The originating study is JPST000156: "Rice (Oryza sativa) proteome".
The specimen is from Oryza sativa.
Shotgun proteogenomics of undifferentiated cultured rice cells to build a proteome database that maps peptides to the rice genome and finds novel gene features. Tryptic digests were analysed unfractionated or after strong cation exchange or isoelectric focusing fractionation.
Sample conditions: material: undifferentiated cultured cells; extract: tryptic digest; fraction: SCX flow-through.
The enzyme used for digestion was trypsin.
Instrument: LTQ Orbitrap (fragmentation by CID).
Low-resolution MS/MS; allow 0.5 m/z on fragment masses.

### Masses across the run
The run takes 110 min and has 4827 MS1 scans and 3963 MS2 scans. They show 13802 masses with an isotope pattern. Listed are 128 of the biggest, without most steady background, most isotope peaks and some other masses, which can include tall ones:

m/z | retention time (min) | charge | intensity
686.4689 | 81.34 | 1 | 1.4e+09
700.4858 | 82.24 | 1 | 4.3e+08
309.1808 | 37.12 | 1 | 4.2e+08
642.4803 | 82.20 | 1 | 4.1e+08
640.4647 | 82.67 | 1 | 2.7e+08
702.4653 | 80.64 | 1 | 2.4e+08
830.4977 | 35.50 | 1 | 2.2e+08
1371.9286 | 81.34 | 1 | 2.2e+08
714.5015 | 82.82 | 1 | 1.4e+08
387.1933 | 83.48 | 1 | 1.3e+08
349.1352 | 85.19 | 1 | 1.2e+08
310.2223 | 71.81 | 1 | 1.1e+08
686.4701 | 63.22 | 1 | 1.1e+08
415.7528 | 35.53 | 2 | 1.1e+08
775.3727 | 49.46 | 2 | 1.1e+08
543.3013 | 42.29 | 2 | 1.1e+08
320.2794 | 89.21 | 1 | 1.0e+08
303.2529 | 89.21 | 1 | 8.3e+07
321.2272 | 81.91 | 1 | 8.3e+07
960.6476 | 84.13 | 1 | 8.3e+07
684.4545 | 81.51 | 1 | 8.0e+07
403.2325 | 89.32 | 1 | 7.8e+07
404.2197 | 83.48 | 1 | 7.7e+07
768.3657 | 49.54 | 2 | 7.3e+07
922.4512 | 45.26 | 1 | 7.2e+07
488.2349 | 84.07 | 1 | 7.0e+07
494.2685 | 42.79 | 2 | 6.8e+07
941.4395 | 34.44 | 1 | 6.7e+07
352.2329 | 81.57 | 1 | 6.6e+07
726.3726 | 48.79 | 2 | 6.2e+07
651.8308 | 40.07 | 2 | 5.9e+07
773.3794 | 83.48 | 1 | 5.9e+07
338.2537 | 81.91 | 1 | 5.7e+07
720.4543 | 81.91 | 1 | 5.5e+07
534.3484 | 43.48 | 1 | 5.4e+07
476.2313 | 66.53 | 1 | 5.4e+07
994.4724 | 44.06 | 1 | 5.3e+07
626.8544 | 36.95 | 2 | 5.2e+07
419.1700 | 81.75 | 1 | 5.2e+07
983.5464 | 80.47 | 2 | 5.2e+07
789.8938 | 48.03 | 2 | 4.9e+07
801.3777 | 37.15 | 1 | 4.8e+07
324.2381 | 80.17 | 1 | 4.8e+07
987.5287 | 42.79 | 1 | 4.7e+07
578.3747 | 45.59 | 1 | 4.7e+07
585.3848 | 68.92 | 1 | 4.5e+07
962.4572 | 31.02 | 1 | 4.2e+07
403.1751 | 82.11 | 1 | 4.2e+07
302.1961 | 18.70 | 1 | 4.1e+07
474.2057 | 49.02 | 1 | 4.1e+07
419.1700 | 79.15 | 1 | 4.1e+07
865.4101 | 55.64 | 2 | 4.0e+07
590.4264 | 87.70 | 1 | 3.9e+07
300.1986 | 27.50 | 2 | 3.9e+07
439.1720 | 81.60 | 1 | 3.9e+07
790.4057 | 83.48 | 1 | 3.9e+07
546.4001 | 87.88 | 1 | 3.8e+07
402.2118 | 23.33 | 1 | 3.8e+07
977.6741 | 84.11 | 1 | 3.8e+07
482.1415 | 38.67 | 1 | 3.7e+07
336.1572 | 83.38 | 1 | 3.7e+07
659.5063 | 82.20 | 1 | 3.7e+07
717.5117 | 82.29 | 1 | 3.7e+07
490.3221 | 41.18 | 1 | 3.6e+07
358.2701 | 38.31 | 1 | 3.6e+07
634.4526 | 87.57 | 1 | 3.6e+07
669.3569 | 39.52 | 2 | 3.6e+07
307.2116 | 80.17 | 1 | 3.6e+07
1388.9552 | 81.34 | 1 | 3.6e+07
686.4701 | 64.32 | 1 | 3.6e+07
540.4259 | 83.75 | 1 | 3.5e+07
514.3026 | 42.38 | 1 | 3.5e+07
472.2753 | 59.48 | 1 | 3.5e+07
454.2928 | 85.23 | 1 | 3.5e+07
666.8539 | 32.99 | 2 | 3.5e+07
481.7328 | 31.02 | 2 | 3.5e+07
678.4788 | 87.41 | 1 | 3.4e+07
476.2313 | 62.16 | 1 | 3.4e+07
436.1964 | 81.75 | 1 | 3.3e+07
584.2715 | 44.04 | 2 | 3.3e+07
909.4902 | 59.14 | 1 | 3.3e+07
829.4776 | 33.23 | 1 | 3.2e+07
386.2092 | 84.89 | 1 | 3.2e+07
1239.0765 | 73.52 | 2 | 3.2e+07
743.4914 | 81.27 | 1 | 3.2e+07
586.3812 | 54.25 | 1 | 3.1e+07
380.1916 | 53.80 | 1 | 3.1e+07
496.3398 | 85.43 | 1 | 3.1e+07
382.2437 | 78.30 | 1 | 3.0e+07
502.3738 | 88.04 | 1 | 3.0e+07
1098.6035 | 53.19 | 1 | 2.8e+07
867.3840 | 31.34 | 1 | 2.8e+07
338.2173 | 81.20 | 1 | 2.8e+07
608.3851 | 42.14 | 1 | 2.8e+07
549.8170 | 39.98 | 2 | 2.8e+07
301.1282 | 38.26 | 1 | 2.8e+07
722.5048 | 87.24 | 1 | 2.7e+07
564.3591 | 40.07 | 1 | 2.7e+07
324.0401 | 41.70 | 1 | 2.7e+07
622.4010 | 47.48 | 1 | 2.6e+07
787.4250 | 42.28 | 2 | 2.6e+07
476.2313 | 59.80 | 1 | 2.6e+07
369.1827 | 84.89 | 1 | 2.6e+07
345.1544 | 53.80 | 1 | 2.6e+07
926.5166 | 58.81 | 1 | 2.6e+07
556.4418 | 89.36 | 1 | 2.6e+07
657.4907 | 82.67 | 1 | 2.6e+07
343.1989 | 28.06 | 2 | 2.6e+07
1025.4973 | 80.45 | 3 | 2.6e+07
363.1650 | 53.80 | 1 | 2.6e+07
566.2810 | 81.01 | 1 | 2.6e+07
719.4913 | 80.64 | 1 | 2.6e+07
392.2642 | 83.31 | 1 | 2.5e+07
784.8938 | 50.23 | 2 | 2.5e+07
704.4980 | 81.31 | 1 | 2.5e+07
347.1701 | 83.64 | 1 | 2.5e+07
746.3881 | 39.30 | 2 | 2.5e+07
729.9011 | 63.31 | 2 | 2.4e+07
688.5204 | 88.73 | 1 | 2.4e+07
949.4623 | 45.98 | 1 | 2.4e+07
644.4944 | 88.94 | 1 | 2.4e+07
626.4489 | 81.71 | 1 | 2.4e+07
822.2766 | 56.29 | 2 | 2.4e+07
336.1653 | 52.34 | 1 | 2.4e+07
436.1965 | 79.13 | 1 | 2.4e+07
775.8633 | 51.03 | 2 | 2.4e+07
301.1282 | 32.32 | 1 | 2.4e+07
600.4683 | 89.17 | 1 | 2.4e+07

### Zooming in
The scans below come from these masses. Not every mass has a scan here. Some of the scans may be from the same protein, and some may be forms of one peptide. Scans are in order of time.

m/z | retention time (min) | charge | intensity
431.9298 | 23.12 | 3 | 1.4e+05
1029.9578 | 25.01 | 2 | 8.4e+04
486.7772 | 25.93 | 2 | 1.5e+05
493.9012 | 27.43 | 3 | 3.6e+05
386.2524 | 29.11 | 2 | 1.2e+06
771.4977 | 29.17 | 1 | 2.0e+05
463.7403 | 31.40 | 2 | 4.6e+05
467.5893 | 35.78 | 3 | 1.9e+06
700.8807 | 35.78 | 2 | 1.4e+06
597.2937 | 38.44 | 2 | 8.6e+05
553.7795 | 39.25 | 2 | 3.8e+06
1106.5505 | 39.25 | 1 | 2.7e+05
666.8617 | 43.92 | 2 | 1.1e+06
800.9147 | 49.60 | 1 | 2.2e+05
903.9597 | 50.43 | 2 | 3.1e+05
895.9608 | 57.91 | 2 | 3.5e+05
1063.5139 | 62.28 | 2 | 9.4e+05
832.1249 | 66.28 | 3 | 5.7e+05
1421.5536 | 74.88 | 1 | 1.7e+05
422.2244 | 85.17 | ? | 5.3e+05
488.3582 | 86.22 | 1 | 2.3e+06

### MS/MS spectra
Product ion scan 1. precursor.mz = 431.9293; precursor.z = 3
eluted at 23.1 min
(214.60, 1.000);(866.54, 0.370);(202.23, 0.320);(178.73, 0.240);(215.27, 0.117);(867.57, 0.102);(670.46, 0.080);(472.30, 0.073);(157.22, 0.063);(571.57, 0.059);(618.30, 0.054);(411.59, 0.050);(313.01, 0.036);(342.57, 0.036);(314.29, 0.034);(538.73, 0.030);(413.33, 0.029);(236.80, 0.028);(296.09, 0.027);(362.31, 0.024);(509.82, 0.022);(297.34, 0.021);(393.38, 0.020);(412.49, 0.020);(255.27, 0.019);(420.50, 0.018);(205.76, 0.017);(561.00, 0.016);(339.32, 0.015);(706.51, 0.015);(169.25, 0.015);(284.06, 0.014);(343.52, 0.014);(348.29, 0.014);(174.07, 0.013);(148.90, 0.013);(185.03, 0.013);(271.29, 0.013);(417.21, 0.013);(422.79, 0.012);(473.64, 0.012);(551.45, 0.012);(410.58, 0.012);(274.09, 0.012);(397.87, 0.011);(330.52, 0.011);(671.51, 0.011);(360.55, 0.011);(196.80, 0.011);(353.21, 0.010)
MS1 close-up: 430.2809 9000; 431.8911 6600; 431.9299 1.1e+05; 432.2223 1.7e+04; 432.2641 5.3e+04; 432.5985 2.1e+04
Candidate peptides: {"RRDPVVVPVTR": "confident, 98%"}
From: Os01g0937100 protein (Os01g0937100, Q8S1V0)
Ion assignments:
- b3(2+), 214.60
- y8, 866.54
- y8 iso1, 867.57
- y6, 670.46
- y4, 472.30
- y4(2+), 236.80
- b6(2+), 362.31
- b9(2+), 509.82
- y6 iso1, 671.51

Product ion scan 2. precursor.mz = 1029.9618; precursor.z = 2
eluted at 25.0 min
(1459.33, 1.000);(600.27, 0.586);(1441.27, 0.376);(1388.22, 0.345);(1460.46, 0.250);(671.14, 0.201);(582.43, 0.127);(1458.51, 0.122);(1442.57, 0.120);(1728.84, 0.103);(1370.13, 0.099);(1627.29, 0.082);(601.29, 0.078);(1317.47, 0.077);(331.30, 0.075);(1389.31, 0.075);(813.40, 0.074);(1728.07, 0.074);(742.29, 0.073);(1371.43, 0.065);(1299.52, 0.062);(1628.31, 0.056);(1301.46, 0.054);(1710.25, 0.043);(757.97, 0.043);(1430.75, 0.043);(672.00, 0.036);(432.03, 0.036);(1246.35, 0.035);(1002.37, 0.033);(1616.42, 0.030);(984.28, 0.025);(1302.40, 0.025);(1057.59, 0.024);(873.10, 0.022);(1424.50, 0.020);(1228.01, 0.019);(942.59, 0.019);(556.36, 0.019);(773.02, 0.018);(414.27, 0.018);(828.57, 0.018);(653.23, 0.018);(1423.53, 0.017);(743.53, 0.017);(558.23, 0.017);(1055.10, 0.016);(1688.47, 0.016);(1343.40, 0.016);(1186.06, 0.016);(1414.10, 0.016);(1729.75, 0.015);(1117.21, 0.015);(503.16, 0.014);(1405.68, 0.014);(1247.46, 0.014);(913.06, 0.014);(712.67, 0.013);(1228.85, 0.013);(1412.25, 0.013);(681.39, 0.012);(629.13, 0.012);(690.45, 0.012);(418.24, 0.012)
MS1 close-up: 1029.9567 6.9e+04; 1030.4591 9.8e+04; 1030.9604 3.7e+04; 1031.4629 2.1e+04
Candidate peptides: {"ASAAAADAEDEDEAAAPATPSK": "confident, 99%"}
From: Os05g0548100 protein (Os05g0548100, A0A0P0WQH2)
Ion assignments:
- b16, 1459.33
- y6, 600.27
- b16-H2O, 1441.27
- b15, 1388.22
- b16 iso1, 1460.46
- y7, 671.14
- y6-H2O, 582.43
- b19, 1728.84
- b18, 1627.29
- b14, 1317.47
- y3, 331.30
- b15 iso1, 1389.31
- y9, 813.40
- y8, 742.29
- b15-NH3, 1371.43
- b14-H2O, 1299.52
- b18 iso1, 1628.31
- y13, 1301.46
- y14, 1430.75
- y7 iso1, 672.00
- y4, 432.03
- b13, 1246.35
- b11, 1002.37
- y16, 1616.42
- b11-H2O, 984.28
- y13 iso1, 1302.40
- y11, 1057.59
- b10, 873.10
- b19 iso1, 1729.75
- y5, 503.16
- b13 iso1, 1247.46

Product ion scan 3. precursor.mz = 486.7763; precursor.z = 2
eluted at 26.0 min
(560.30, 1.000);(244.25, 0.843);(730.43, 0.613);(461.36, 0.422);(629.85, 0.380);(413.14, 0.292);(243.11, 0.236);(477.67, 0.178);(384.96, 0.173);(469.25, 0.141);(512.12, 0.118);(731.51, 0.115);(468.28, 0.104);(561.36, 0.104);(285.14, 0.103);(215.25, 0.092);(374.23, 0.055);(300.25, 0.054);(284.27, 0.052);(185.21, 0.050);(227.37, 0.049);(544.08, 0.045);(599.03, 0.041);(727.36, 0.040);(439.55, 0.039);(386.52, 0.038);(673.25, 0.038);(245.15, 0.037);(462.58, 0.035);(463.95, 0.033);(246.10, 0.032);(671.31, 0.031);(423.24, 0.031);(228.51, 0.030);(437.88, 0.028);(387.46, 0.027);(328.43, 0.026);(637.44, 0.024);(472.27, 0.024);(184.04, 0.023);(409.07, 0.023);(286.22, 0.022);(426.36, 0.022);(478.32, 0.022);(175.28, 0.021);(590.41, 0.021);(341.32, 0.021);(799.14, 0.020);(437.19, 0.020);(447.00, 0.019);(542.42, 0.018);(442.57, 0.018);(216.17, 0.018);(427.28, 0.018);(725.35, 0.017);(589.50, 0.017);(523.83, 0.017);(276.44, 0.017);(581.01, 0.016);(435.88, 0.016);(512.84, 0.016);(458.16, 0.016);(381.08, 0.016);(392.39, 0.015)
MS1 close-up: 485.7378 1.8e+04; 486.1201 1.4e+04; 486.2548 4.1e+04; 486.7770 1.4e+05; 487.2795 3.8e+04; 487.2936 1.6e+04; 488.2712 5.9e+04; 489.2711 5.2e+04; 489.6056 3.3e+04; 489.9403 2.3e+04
Candidate peptides: {"LEGIVSQAR": "confident, 99%"}
From: Os05g0548100 protein (Os05g0548100, A0A0P0WQH2)
Ion assignments:
- y5, 560.30
- y7, 730.43
- y4, 461.36
- b4, 413.14
- b2, 243.11
- p-H2O(2+), 477.67
- b5, 512.12
- y7 iso1, 731.51
- y5 iso1, 561.36
- a2, 215.25
- y3, 374.23
- b3, 300.25
- b7, 727.36
- y6, 673.25
- y1, 175.28

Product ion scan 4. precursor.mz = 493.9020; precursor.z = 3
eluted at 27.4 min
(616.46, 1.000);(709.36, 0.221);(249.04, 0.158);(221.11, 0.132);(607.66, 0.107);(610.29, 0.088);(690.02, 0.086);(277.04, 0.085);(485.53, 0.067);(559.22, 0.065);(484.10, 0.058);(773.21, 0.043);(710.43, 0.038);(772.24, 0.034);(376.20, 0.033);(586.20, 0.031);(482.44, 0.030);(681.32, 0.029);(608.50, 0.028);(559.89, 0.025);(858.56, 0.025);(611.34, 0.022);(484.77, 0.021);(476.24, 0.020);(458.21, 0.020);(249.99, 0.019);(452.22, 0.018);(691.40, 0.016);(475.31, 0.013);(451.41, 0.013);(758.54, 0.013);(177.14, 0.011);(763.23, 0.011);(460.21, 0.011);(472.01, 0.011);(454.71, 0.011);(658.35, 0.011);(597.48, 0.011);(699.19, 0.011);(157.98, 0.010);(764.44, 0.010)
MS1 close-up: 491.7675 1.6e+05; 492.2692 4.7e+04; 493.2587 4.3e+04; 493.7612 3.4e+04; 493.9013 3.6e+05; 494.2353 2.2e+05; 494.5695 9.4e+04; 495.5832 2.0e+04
Candidate peptides: {"TFNSEMALQSHSK": "confident, 99%"}
From: Os05g0597100 protein (Os05g0597100, Q0DFD6)
Ion assignments:
- y11(2+), 616.46
- b2, 249.04
- a2, 221.11
- y11-H2O(2+) or y11-NH3(2+), 607.66
- y12(2+), 690.02
- y10(2+), 559.22
- y5, 586.20

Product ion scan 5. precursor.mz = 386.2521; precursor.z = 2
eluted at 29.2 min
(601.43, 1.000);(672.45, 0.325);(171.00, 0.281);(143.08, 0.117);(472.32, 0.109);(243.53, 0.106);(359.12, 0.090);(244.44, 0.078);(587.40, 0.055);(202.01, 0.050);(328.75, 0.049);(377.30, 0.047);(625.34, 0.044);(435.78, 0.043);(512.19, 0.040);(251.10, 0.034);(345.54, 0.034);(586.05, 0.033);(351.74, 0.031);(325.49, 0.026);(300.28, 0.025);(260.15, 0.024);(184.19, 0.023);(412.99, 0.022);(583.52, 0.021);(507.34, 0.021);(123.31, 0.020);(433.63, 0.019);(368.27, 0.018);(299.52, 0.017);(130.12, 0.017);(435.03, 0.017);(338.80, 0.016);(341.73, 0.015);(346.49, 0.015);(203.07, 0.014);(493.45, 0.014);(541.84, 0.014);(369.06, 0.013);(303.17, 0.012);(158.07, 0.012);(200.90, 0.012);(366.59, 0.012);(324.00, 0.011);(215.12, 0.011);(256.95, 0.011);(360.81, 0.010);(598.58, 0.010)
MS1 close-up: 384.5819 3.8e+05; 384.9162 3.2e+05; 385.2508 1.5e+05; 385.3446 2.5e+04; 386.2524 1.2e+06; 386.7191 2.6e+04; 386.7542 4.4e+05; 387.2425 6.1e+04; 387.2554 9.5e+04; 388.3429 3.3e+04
Candidate peptides: {"VAEIVLK": "confident, 99%"}
From: Os05g0597100 protein (Os05g0597100, Q0DFD6)
Ion assignments:
- y5, 601.43
- y6, 672.45
- b2, 171.00
- a2, 143.08
- y4, 472.32
- y3, 359.12
- p-H2O(2+), 377.30
- b6, 625.34
- b5, 512.19
- b3, 300.28
- y2, 260.15
- b4, 412.99

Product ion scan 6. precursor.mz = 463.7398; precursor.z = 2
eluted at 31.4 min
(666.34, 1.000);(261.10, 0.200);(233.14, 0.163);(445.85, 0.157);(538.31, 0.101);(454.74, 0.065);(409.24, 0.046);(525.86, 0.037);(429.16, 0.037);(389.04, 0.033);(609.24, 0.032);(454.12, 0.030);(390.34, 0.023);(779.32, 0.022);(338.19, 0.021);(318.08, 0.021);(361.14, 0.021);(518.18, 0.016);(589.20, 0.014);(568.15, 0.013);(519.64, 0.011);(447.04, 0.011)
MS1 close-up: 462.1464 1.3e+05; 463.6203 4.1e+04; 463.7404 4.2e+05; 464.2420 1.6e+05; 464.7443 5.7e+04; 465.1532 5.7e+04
Candidate peptides: {"FLGAEAYR": "confident, 99%"}
From: Os05g0548100 protein (Os05g0548100, A0A0P0WQH2)
Ion assignments:
- y6, 666.34
- b2, 261.10
- a2, 233.14
- y4, 538.31
- p-H2O(2+), 454.74
- y3, 409.24
- b4, 389.04
- y5, 609.24
- y7(2+), 390.34
- y7, 779.32
- y2, 338.19
- b3, 318.08
- a4, 361.14
- b5, 518.18
- b6, 589.20

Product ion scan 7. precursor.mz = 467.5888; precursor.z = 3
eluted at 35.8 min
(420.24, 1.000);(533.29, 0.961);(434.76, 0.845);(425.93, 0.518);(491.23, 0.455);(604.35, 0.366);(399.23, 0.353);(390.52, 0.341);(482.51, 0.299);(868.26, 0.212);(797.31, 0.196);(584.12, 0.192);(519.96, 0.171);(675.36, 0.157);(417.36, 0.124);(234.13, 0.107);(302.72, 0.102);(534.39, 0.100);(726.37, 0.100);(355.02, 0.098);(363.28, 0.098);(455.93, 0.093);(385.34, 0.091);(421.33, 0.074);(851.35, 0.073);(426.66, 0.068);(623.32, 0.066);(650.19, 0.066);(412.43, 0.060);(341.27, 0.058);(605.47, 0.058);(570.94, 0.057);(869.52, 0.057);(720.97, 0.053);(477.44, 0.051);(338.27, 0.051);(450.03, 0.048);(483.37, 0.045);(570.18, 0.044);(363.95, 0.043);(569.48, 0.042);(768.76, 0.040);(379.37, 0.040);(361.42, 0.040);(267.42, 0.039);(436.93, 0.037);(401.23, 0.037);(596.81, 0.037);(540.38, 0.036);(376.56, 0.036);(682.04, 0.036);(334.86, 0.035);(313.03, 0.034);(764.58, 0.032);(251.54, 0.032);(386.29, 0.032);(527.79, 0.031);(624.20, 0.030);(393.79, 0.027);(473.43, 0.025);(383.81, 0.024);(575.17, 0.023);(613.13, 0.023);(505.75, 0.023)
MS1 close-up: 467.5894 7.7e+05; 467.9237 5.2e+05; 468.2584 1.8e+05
Candidate peptides: {"FLHLSQAALGESK": "confident, 99%"}
From: Os05g0597100 protein (Os05g0597100, Q0DFD6)
Ion assignments:
- y4, 420.24
- y5, 533.29
- b8(2+), 434.76
- b8-H2O(2+), 425.93
- b9(2+), 491.23
- y6, 604.35
- b7(2+), 399.23
- b9-H2O(2+), 482.51
- b7, 797.31
- b11(2+), 584.12
- b10(2+), 519.96
- y7, 675.36
- y2, 234.13
- y6(2+), 302.72
- y5 iso1, 534.39
- b6, 726.37
- y3, 363.28
- y4 iso1, 421.33
- y6 iso1, 605.47
- y11(2+), 570.94
- y7(2+), 338.27

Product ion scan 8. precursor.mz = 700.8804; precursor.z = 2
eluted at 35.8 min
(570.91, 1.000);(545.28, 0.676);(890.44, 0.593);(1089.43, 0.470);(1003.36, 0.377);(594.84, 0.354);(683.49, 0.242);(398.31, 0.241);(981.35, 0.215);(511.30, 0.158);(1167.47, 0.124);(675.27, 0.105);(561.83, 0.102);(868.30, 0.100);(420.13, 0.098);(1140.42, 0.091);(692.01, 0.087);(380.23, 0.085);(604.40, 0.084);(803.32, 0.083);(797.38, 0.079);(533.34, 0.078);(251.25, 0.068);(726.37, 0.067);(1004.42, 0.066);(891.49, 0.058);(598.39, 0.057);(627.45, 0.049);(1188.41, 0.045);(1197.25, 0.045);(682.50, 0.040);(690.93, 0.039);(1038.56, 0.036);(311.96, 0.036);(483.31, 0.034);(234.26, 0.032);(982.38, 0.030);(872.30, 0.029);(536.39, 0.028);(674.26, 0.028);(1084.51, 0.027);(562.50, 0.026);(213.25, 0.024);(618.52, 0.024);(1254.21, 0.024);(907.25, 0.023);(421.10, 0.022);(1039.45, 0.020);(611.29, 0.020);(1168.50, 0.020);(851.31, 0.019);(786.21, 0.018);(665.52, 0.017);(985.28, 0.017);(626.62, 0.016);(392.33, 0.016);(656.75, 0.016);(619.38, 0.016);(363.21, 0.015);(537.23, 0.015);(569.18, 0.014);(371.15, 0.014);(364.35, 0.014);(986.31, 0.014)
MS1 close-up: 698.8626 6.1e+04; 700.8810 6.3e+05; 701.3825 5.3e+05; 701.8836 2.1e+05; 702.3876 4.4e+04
Same neutral mass as scan 7, at another charge and at about the same time. Recurring here: scan 7's b7, y2, y3, y4, y5, y6, y7 and y11(2+).
Candidate peptides: {"FLHLSQAALGESK": "confident, 99%"}
From: Os05g0597100 protein (Os05g0597100, Q0DFD6)
Ion assignments:
- y11(2+), 570.91
- y9, 890.44
- y10, 1003.36
- b3, 398.31
- b9, 981.35
- b4, 511.30
- b11, 1167.47
- y7, 675.27
- y11-H2O(2+), 561.83
- b8, 868.30
- y4, 420.13
- y11, 1140.42
- p-H2O(2+), 692.01
- b3-H2O, 380.23
- y6, 604.40
- y8, 803.32
- b7, 797.38
- y5, 533.34
- b6, 726.37
- y10 iso1, 1004.42
- y9 iso1, 891.49
- b5, 598.39
- y12(2+), 627.45
- b10, 1038.56
- a4, 483.31
- y2, 234.26
- b9 iso1, 982.38
- y9-H2O, 872.30
- y4 iso1, 421.10
- b10 iso1, 1039.45
- b11 iso1, 1168.50
- y3, 363.21

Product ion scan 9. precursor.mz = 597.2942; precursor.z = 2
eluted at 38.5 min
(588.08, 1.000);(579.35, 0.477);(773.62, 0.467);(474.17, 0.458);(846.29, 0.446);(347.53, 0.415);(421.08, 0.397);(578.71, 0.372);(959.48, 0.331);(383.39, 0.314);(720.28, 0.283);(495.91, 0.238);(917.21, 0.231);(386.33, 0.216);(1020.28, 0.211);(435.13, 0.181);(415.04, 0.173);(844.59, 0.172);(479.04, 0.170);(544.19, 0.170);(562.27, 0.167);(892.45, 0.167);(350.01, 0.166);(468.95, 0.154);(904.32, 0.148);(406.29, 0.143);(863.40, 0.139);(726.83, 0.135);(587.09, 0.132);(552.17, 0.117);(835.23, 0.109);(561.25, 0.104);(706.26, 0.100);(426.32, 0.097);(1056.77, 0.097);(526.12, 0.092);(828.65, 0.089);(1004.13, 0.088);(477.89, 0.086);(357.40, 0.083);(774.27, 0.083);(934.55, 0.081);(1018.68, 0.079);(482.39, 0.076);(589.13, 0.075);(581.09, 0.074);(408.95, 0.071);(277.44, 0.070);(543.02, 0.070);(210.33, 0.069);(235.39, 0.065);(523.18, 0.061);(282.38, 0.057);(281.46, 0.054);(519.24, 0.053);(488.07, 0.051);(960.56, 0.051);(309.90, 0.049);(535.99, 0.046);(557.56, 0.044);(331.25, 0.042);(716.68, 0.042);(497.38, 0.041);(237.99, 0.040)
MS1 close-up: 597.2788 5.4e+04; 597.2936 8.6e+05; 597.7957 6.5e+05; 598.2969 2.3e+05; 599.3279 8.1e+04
Candidate peptides: {"AYDAGELDALR": "confident, 99%"}
From: Os05g0548100 protein (Os05g0548100, A0A0P0WQH2)
Ion assignments:
- p-H2O(2+), 588.08
- y7, 773.62
- y4, 474.17
- b4, 421.08
- y9, 959.48
- b7, 720.28
- y8, 844.59
- b3, 350.01
- y5, 587.09
- b8, 835.23
- y9 iso1, 960.56

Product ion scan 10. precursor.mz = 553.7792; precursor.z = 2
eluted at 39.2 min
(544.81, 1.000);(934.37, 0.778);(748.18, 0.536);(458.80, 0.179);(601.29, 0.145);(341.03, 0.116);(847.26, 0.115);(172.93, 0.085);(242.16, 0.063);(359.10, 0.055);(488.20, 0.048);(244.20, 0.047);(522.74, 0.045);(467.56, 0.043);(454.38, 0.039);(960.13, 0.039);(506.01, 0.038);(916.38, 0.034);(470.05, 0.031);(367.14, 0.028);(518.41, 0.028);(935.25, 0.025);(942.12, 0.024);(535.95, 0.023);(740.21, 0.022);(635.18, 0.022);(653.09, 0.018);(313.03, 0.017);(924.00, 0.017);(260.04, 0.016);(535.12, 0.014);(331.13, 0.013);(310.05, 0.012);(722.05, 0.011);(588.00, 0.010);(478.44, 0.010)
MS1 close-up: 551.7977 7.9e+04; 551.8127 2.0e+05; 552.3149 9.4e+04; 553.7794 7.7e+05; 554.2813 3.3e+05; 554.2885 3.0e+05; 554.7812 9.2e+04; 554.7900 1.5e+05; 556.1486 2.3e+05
Candidate peptides: {"TASVFFSGYK": "confident, 99%"}
From: Os05g0597100 protein (Os05g0597100, Q0DFD6)
Ion assignments:
- p-H2O(2+), 544.81
- y8, 934.37
- y6, 748.18
- y8-H2O(2+), 458.80
- y5, 601.29
- b4-H2O, 341.03
- y7, 847.26
- b2, 172.93
- b3-H2O, 242.16
- b4, 359.10
- b5-H2O, 488.20
- y8(2+), 467.56
- b9, 960.13
- b5, 506.01
- y8-H2O, 916.38
- y3, 367.14
- y8 iso1, 935.25
- b9-H2O, 942.12
- b7, 740.21
- b6-H2O, 635.18
- y2, 310.05

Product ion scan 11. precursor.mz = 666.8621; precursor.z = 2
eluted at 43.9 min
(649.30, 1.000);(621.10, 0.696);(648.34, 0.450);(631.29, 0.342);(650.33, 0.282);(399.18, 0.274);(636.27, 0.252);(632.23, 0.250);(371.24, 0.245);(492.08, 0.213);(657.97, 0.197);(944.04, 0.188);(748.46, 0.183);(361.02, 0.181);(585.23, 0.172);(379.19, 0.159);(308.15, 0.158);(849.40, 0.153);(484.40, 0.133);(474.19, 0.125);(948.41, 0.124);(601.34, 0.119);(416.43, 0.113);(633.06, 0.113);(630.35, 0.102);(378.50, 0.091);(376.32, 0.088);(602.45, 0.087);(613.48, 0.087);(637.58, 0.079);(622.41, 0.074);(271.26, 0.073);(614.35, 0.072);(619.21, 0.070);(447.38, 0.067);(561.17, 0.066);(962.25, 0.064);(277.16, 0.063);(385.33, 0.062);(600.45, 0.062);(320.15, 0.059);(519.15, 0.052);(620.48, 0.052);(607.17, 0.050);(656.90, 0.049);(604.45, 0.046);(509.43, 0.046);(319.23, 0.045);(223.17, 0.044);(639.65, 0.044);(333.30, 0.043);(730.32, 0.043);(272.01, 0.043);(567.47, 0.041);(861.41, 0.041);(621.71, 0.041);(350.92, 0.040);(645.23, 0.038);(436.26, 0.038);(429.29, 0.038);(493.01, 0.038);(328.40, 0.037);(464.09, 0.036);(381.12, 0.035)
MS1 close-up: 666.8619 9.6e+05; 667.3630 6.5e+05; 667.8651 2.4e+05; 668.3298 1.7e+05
Candidate peptides: {"DPATSLYTIPVR": "confident, 99%"}
From: Os01g0937100 protein (Os01g0937100, Q8S1V0)
Ion assignments:
- y3, 371.24
- p-H2O(2+), 657.97
- y6 or b7, 748.46
- b6 or y5, 585.23
- b8, 849.40
- y4, 484.40
- y8, 948.41
- b4, 385.33
- y7, 861.41

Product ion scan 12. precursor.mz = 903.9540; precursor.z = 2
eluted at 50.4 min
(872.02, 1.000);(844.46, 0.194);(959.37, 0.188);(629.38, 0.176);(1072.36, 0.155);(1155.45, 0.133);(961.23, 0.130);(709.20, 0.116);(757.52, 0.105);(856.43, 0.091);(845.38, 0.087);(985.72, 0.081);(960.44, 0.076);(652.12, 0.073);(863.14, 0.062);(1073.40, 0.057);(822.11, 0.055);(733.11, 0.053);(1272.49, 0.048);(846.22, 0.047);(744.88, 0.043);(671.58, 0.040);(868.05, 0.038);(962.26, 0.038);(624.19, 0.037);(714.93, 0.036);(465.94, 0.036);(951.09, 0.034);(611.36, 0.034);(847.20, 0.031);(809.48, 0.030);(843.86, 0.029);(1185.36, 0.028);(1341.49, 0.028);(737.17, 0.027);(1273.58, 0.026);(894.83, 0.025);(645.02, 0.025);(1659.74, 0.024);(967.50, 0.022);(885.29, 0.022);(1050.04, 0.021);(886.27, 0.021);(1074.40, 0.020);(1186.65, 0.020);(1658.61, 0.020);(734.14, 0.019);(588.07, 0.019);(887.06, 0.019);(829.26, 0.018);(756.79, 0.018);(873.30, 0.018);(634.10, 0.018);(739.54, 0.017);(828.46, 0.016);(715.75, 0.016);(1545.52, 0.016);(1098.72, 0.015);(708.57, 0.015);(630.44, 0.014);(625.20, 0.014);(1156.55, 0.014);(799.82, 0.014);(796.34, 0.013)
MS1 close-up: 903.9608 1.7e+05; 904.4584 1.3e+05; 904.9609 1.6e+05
Candidate peptides: {"[+42.0106]-M[+15.9949]EFWGLEVKPGQTVK": "fairly confident, 90%"}
From: Os05g0597100 protein (Os05g0597100, Q0DFD6)
Ion assignments:
- y6, 629.38
- y11, 1155.45
- b5, 709.20
- y7, 757.52
- y8, 856.43
- y9, 985.72
- b4, 652.12
- y13(2+), 744.88
- y12(2+), 671.58
- a4, 624.19
- b3, 465.94
- y6-H2O, 611.36
- y14(2+), 809.48
- y12, 1341.49
- p-H2O(2+), 894.83
- y9-H2O, 967.50
- y6 iso1, 630.44
- y11 iso1, 1156.55

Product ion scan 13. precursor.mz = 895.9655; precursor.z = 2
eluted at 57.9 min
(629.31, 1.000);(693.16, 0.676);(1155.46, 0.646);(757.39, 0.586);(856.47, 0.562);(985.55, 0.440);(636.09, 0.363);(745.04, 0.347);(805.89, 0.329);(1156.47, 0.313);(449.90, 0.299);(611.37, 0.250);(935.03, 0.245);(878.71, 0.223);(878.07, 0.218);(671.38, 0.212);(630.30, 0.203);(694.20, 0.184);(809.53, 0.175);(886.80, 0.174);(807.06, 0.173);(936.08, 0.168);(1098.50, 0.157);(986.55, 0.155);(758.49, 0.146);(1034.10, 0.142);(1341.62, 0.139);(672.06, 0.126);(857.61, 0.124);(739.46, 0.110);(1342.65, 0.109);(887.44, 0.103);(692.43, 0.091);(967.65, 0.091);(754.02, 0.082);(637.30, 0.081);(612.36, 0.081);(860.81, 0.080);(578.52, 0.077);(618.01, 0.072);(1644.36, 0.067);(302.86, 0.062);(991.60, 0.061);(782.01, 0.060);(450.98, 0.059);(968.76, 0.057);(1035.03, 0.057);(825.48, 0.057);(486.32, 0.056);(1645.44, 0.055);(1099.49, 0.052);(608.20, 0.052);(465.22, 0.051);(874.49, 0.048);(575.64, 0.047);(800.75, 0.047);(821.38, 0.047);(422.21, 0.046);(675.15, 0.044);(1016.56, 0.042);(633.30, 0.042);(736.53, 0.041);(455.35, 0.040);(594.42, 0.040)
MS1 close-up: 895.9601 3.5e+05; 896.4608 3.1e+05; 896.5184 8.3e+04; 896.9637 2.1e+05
Compared with scan 12, this peptide measures about 15.98 Da lighter. The peaks in common include scan 12's y7, y8, y9, y11, y12, y12(2+), y13(2+) and y14(2+). Shifted by that mass: scan 12's b3 to 449.90, b4 to 636.09, b5 to 693.16.
Candidate peptides: {"[+42.0106]-MEFWGLEVKPGQTVK": "confident, 99%"}
From: Os05g0597100 protein (Os05g0597100, Q0DFD6)
Ion assignments:
- y6, 629.31
- b5, 693.16
- y11, 1155.46
- y7, 757.39
- y8, 856.47
- y9, 985.55
- b4, 636.09
- y13(2+), 745.04
- b6, 805.89
- y11 iso1, 1156.47
- b3, 449.90
- b7, 935.03
- y12(2+), 671.38
- y6 iso1, 630.30
- b5 iso1, 694.20
- y14(2+), 809.53
- p-H2O(2+), 886.80
- b6 iso1, 807.06
- b7 iso1, 936.08
- y10, 1098.50
- y9 iso1, 986.55
- y7 iso1, 758.49
- b8, 1034.10
- y12, 1341.62
- y8 iso1, 857.61
- y12 iso1, 1342.65
- y11(2+), 578.52
- b4-H2O, 618.01
- b2, 302.86
- b3 iso1, 450.98
- b8 iso1, 1035.03
- y10 iso1, 1099.49
- a4, 608.20
- a3, 422.21
- b5-H2O, 675.15

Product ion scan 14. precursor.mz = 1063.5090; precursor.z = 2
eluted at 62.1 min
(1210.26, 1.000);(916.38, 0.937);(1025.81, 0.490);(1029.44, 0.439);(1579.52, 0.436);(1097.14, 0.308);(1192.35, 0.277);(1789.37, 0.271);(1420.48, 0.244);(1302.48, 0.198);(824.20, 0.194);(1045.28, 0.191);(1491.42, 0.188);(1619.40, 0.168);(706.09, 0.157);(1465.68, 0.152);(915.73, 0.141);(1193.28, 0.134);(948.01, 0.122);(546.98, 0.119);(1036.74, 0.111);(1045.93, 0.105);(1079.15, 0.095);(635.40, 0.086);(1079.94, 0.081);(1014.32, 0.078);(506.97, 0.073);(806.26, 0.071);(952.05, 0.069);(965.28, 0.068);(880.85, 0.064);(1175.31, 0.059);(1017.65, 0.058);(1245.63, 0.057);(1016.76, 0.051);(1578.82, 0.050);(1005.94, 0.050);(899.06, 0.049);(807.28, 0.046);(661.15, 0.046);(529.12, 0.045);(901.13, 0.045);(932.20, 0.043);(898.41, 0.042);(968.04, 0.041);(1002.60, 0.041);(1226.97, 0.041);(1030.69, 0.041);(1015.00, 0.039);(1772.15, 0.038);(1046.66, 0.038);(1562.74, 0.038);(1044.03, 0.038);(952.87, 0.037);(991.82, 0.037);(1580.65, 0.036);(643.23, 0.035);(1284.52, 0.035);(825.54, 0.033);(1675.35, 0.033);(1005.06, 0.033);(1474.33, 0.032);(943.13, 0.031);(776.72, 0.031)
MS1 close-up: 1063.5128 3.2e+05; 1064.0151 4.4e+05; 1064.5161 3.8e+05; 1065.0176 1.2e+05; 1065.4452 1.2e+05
Candidate peptides: {"ATC[+57.0215]TINYGSELPLAQGINFG": "fairly confident, 90%"}
From: aldehyde dehydrogenase (NAD(+)) (OJ1344_B01.27-1, A0A0P0XM96)
Ion assignments:
- b11, 1210.26
- y9, 916.38
- y10, 1029.44
- y15, 1579.52
- b10, 1097.14
- b11-H2O, 1192.35
- b13, 1420.48
- y13, 1302.48
- b7, 824.20
- b14, 1491.42
- b15, 1619.40
- y7, 706.09
- y14, 1465.68
- b5, 546.98
- b10-H2O, 1079.15
- y6, 635.40
- y5, 506.97
- b7-H2O, 806.26
- y12, 1245.63
- b6, 661.15
- b5-H2O, 529.12
- y9-H2O, 898.41
- b9, 968.04
- y15 iso1, 1580.65
- b6-H2O, 643.23
- y13-H2O, 1284.52
- b14-NH3, 1474.33

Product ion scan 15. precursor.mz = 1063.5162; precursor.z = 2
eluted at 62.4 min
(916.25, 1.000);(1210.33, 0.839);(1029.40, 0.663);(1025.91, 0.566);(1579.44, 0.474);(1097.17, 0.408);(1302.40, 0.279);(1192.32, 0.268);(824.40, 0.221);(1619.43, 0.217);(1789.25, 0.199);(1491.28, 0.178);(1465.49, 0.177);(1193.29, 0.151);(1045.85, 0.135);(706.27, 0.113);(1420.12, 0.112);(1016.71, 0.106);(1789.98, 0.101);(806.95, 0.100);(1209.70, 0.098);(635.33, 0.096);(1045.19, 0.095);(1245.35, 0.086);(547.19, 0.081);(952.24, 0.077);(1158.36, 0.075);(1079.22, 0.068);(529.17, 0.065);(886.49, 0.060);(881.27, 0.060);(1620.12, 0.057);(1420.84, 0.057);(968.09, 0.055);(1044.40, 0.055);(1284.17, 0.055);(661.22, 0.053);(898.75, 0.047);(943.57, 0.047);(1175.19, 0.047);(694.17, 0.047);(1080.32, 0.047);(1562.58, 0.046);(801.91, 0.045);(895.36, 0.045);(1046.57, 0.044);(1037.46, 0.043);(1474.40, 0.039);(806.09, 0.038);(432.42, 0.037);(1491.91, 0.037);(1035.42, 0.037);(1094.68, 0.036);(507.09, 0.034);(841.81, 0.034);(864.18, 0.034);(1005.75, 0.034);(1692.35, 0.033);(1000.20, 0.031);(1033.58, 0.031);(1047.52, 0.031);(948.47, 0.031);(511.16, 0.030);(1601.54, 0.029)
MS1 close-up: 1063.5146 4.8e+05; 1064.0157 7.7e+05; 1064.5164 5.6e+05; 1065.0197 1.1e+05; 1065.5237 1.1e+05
Same precursor as scan 14 and at about the same time. The peaks in common include that scan's y6, y7, y9, y10, y12, y13, y14 and y15.
Candidate peptides: {"ATC[+57.0215]TINYGSELPLAQGINFG": "confident, 99%"}
From: aldehyde dehydrogenase (NAD(+)) (OJ1344_B01.27-1, A0A0P0XM96)
Ion assignments:
- y9, 916.25
- b11, 1210.33
- y10, 1029.40
- y15, 1579.44
- b10, 1097.17
- y13, 1302.40
- b11-H2O, 1192.32
- b7, 824.40
- b15, 1619.43
- b14, 1491.28
- y14, 1465.49
- y7, 706.27
- b7-NH3, 806.95
- y6, 635.33
- y12, 1245.35
- b5, 547.19
- y11, 1158.36
- b10-H2O, 1079.22
- b5-H2O, 529.17
- b8, 881.27
- b9, 968.09
- b6, 661.22
- y15-NH3, 1562.58
- b14-NH3, 1474.40
- b7-H2O, 806.09
- y5, 507.09
- b8-NH3, 864.18
- b15-H2O, 1601.54

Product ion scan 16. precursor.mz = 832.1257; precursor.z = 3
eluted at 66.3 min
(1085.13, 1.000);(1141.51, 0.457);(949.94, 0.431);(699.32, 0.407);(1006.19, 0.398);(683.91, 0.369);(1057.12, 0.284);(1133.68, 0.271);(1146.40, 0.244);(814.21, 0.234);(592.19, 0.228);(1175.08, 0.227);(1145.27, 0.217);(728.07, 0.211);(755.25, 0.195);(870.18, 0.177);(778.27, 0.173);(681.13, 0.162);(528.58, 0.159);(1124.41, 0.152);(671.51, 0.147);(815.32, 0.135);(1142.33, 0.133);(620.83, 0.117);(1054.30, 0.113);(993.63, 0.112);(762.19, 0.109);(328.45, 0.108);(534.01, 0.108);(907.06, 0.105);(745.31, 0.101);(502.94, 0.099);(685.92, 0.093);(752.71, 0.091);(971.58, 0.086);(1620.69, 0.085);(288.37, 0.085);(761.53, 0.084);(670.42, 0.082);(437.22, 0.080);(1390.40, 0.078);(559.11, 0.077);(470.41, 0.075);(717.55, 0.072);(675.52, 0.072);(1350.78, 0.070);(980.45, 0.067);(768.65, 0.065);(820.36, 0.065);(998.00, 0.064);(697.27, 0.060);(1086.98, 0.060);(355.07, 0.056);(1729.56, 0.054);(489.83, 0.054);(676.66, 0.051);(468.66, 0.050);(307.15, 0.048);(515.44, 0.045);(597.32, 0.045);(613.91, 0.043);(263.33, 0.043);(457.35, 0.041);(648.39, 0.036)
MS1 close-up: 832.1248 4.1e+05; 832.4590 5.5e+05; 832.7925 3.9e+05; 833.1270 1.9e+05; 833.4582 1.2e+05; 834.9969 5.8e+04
Candidate peptides: {"LVIGTLSADKFPQIQFDLVFDK": "fairly confident, 90%"}
From: Os05g0597100 protein (Os05g0597100, Q0DFD6)
Ion assignments:
- y19(2+), 1085.13
- y20(2+), 1141.51
- y16(2+), 949.94
- y17(2+), 1006.19
- b21(2+), 1175.08
- b11, 1145.27
- b8, 755.25
- b9 or y14(2+), 870.18
- y9, 1124.41
- b13(2+), 685.92
- y20(3+), 761.53
- y11(2+), 675.52
- b10-H2O, 980.45
- a4, 355.07
- b6, 597.32

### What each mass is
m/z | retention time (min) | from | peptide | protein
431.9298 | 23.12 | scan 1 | RRDPVVVPVTR | Os01g0937100 protein (Q8S1V0)
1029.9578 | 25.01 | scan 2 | ASAAAADAEDEDEAAAPATPSK | Os05g0548100 protein (A0A0P0WQH2)
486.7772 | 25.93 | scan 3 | LEGIVSQAR | Os05g0548100 protein (A0A0P0WQH2)
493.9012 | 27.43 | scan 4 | TFNSEMALQSHSK | Os05g0597100 protein (Q0DFD6)
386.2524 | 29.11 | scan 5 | VAEIVLK | Os05g0597100 protein (Q0DFD6)
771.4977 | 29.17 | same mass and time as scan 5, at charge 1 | VAEIVLK | Os05g0597100 protein (Q0DFD6)
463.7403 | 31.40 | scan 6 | FLGAEAYR | Os05g0548100 protein (A0A0P0WQH2)
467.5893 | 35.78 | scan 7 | FLHLSQAALGESK | Os05g0597100 protein (Q0DFD6)
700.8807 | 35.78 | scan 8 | FLHLSQAALGESK | Os05g0597100 protein (Q0DFD6)
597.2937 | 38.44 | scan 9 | AYDAGELDALR | Os05g0548100 protein (A0A0P0WQH2)
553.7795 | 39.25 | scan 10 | TASVFFSGYK | Os05g0597100 protein (Q0DFD6)
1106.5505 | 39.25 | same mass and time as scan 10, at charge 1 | TASVFFSGYK | Os05g0597100 protein (Q0DFD6)
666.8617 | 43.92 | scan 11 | DPATSLYTIPVR | Os01g0937100 protein (Q8S1V0)
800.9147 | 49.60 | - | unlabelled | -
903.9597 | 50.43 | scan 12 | [+42.0106]-M[+15.9949]EFWGLEVKPGQTVK | Os05g0597100 protein (Q0DFD6)
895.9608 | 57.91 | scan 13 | [+42.0106]-MEFWGLEVKPGQTVK | Os05g0597100 protein (Q0DFD6)
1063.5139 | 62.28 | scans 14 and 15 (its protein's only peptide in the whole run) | ATC[+57.0215]TINYGSELPLAQGINFG | aldehyde dehydrogenase (NAD(+)) (A0A0P0XM96) (rests on one peptide)
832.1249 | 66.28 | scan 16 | LVIGTLSADKFPQIQFDLVFDK | Os05g0597100 protein (Q0DFD6)
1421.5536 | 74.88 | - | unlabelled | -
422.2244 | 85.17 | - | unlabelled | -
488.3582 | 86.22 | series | probably an ethoxylated polymer, in a series with steps of C2H4O | -

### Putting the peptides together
- Scans 1 and 11: 2 peptides of Os01g0937100 protein (Os01g0937100, Q8S1V0). These scans cover residues 34-56 of its 419 residues.
- Scans 2, 3, 6 and 9: 4 peptides of Os05g0548100 protein (Os05g0548100, A0A0P0WQH2). These scans cover residues 42-52, 71-87 and 158-179 of its 211 residues.
- Scans 4, 5, 7, 8, 10, 12, 13 and 16: 6 peptides of Os05g0597100 protein (Os05g0597100, Q0DFD6). These scans cover residues 1-15, 23-35, 52-73, 83-92, 209-215 and 279-291 of its 297 residues.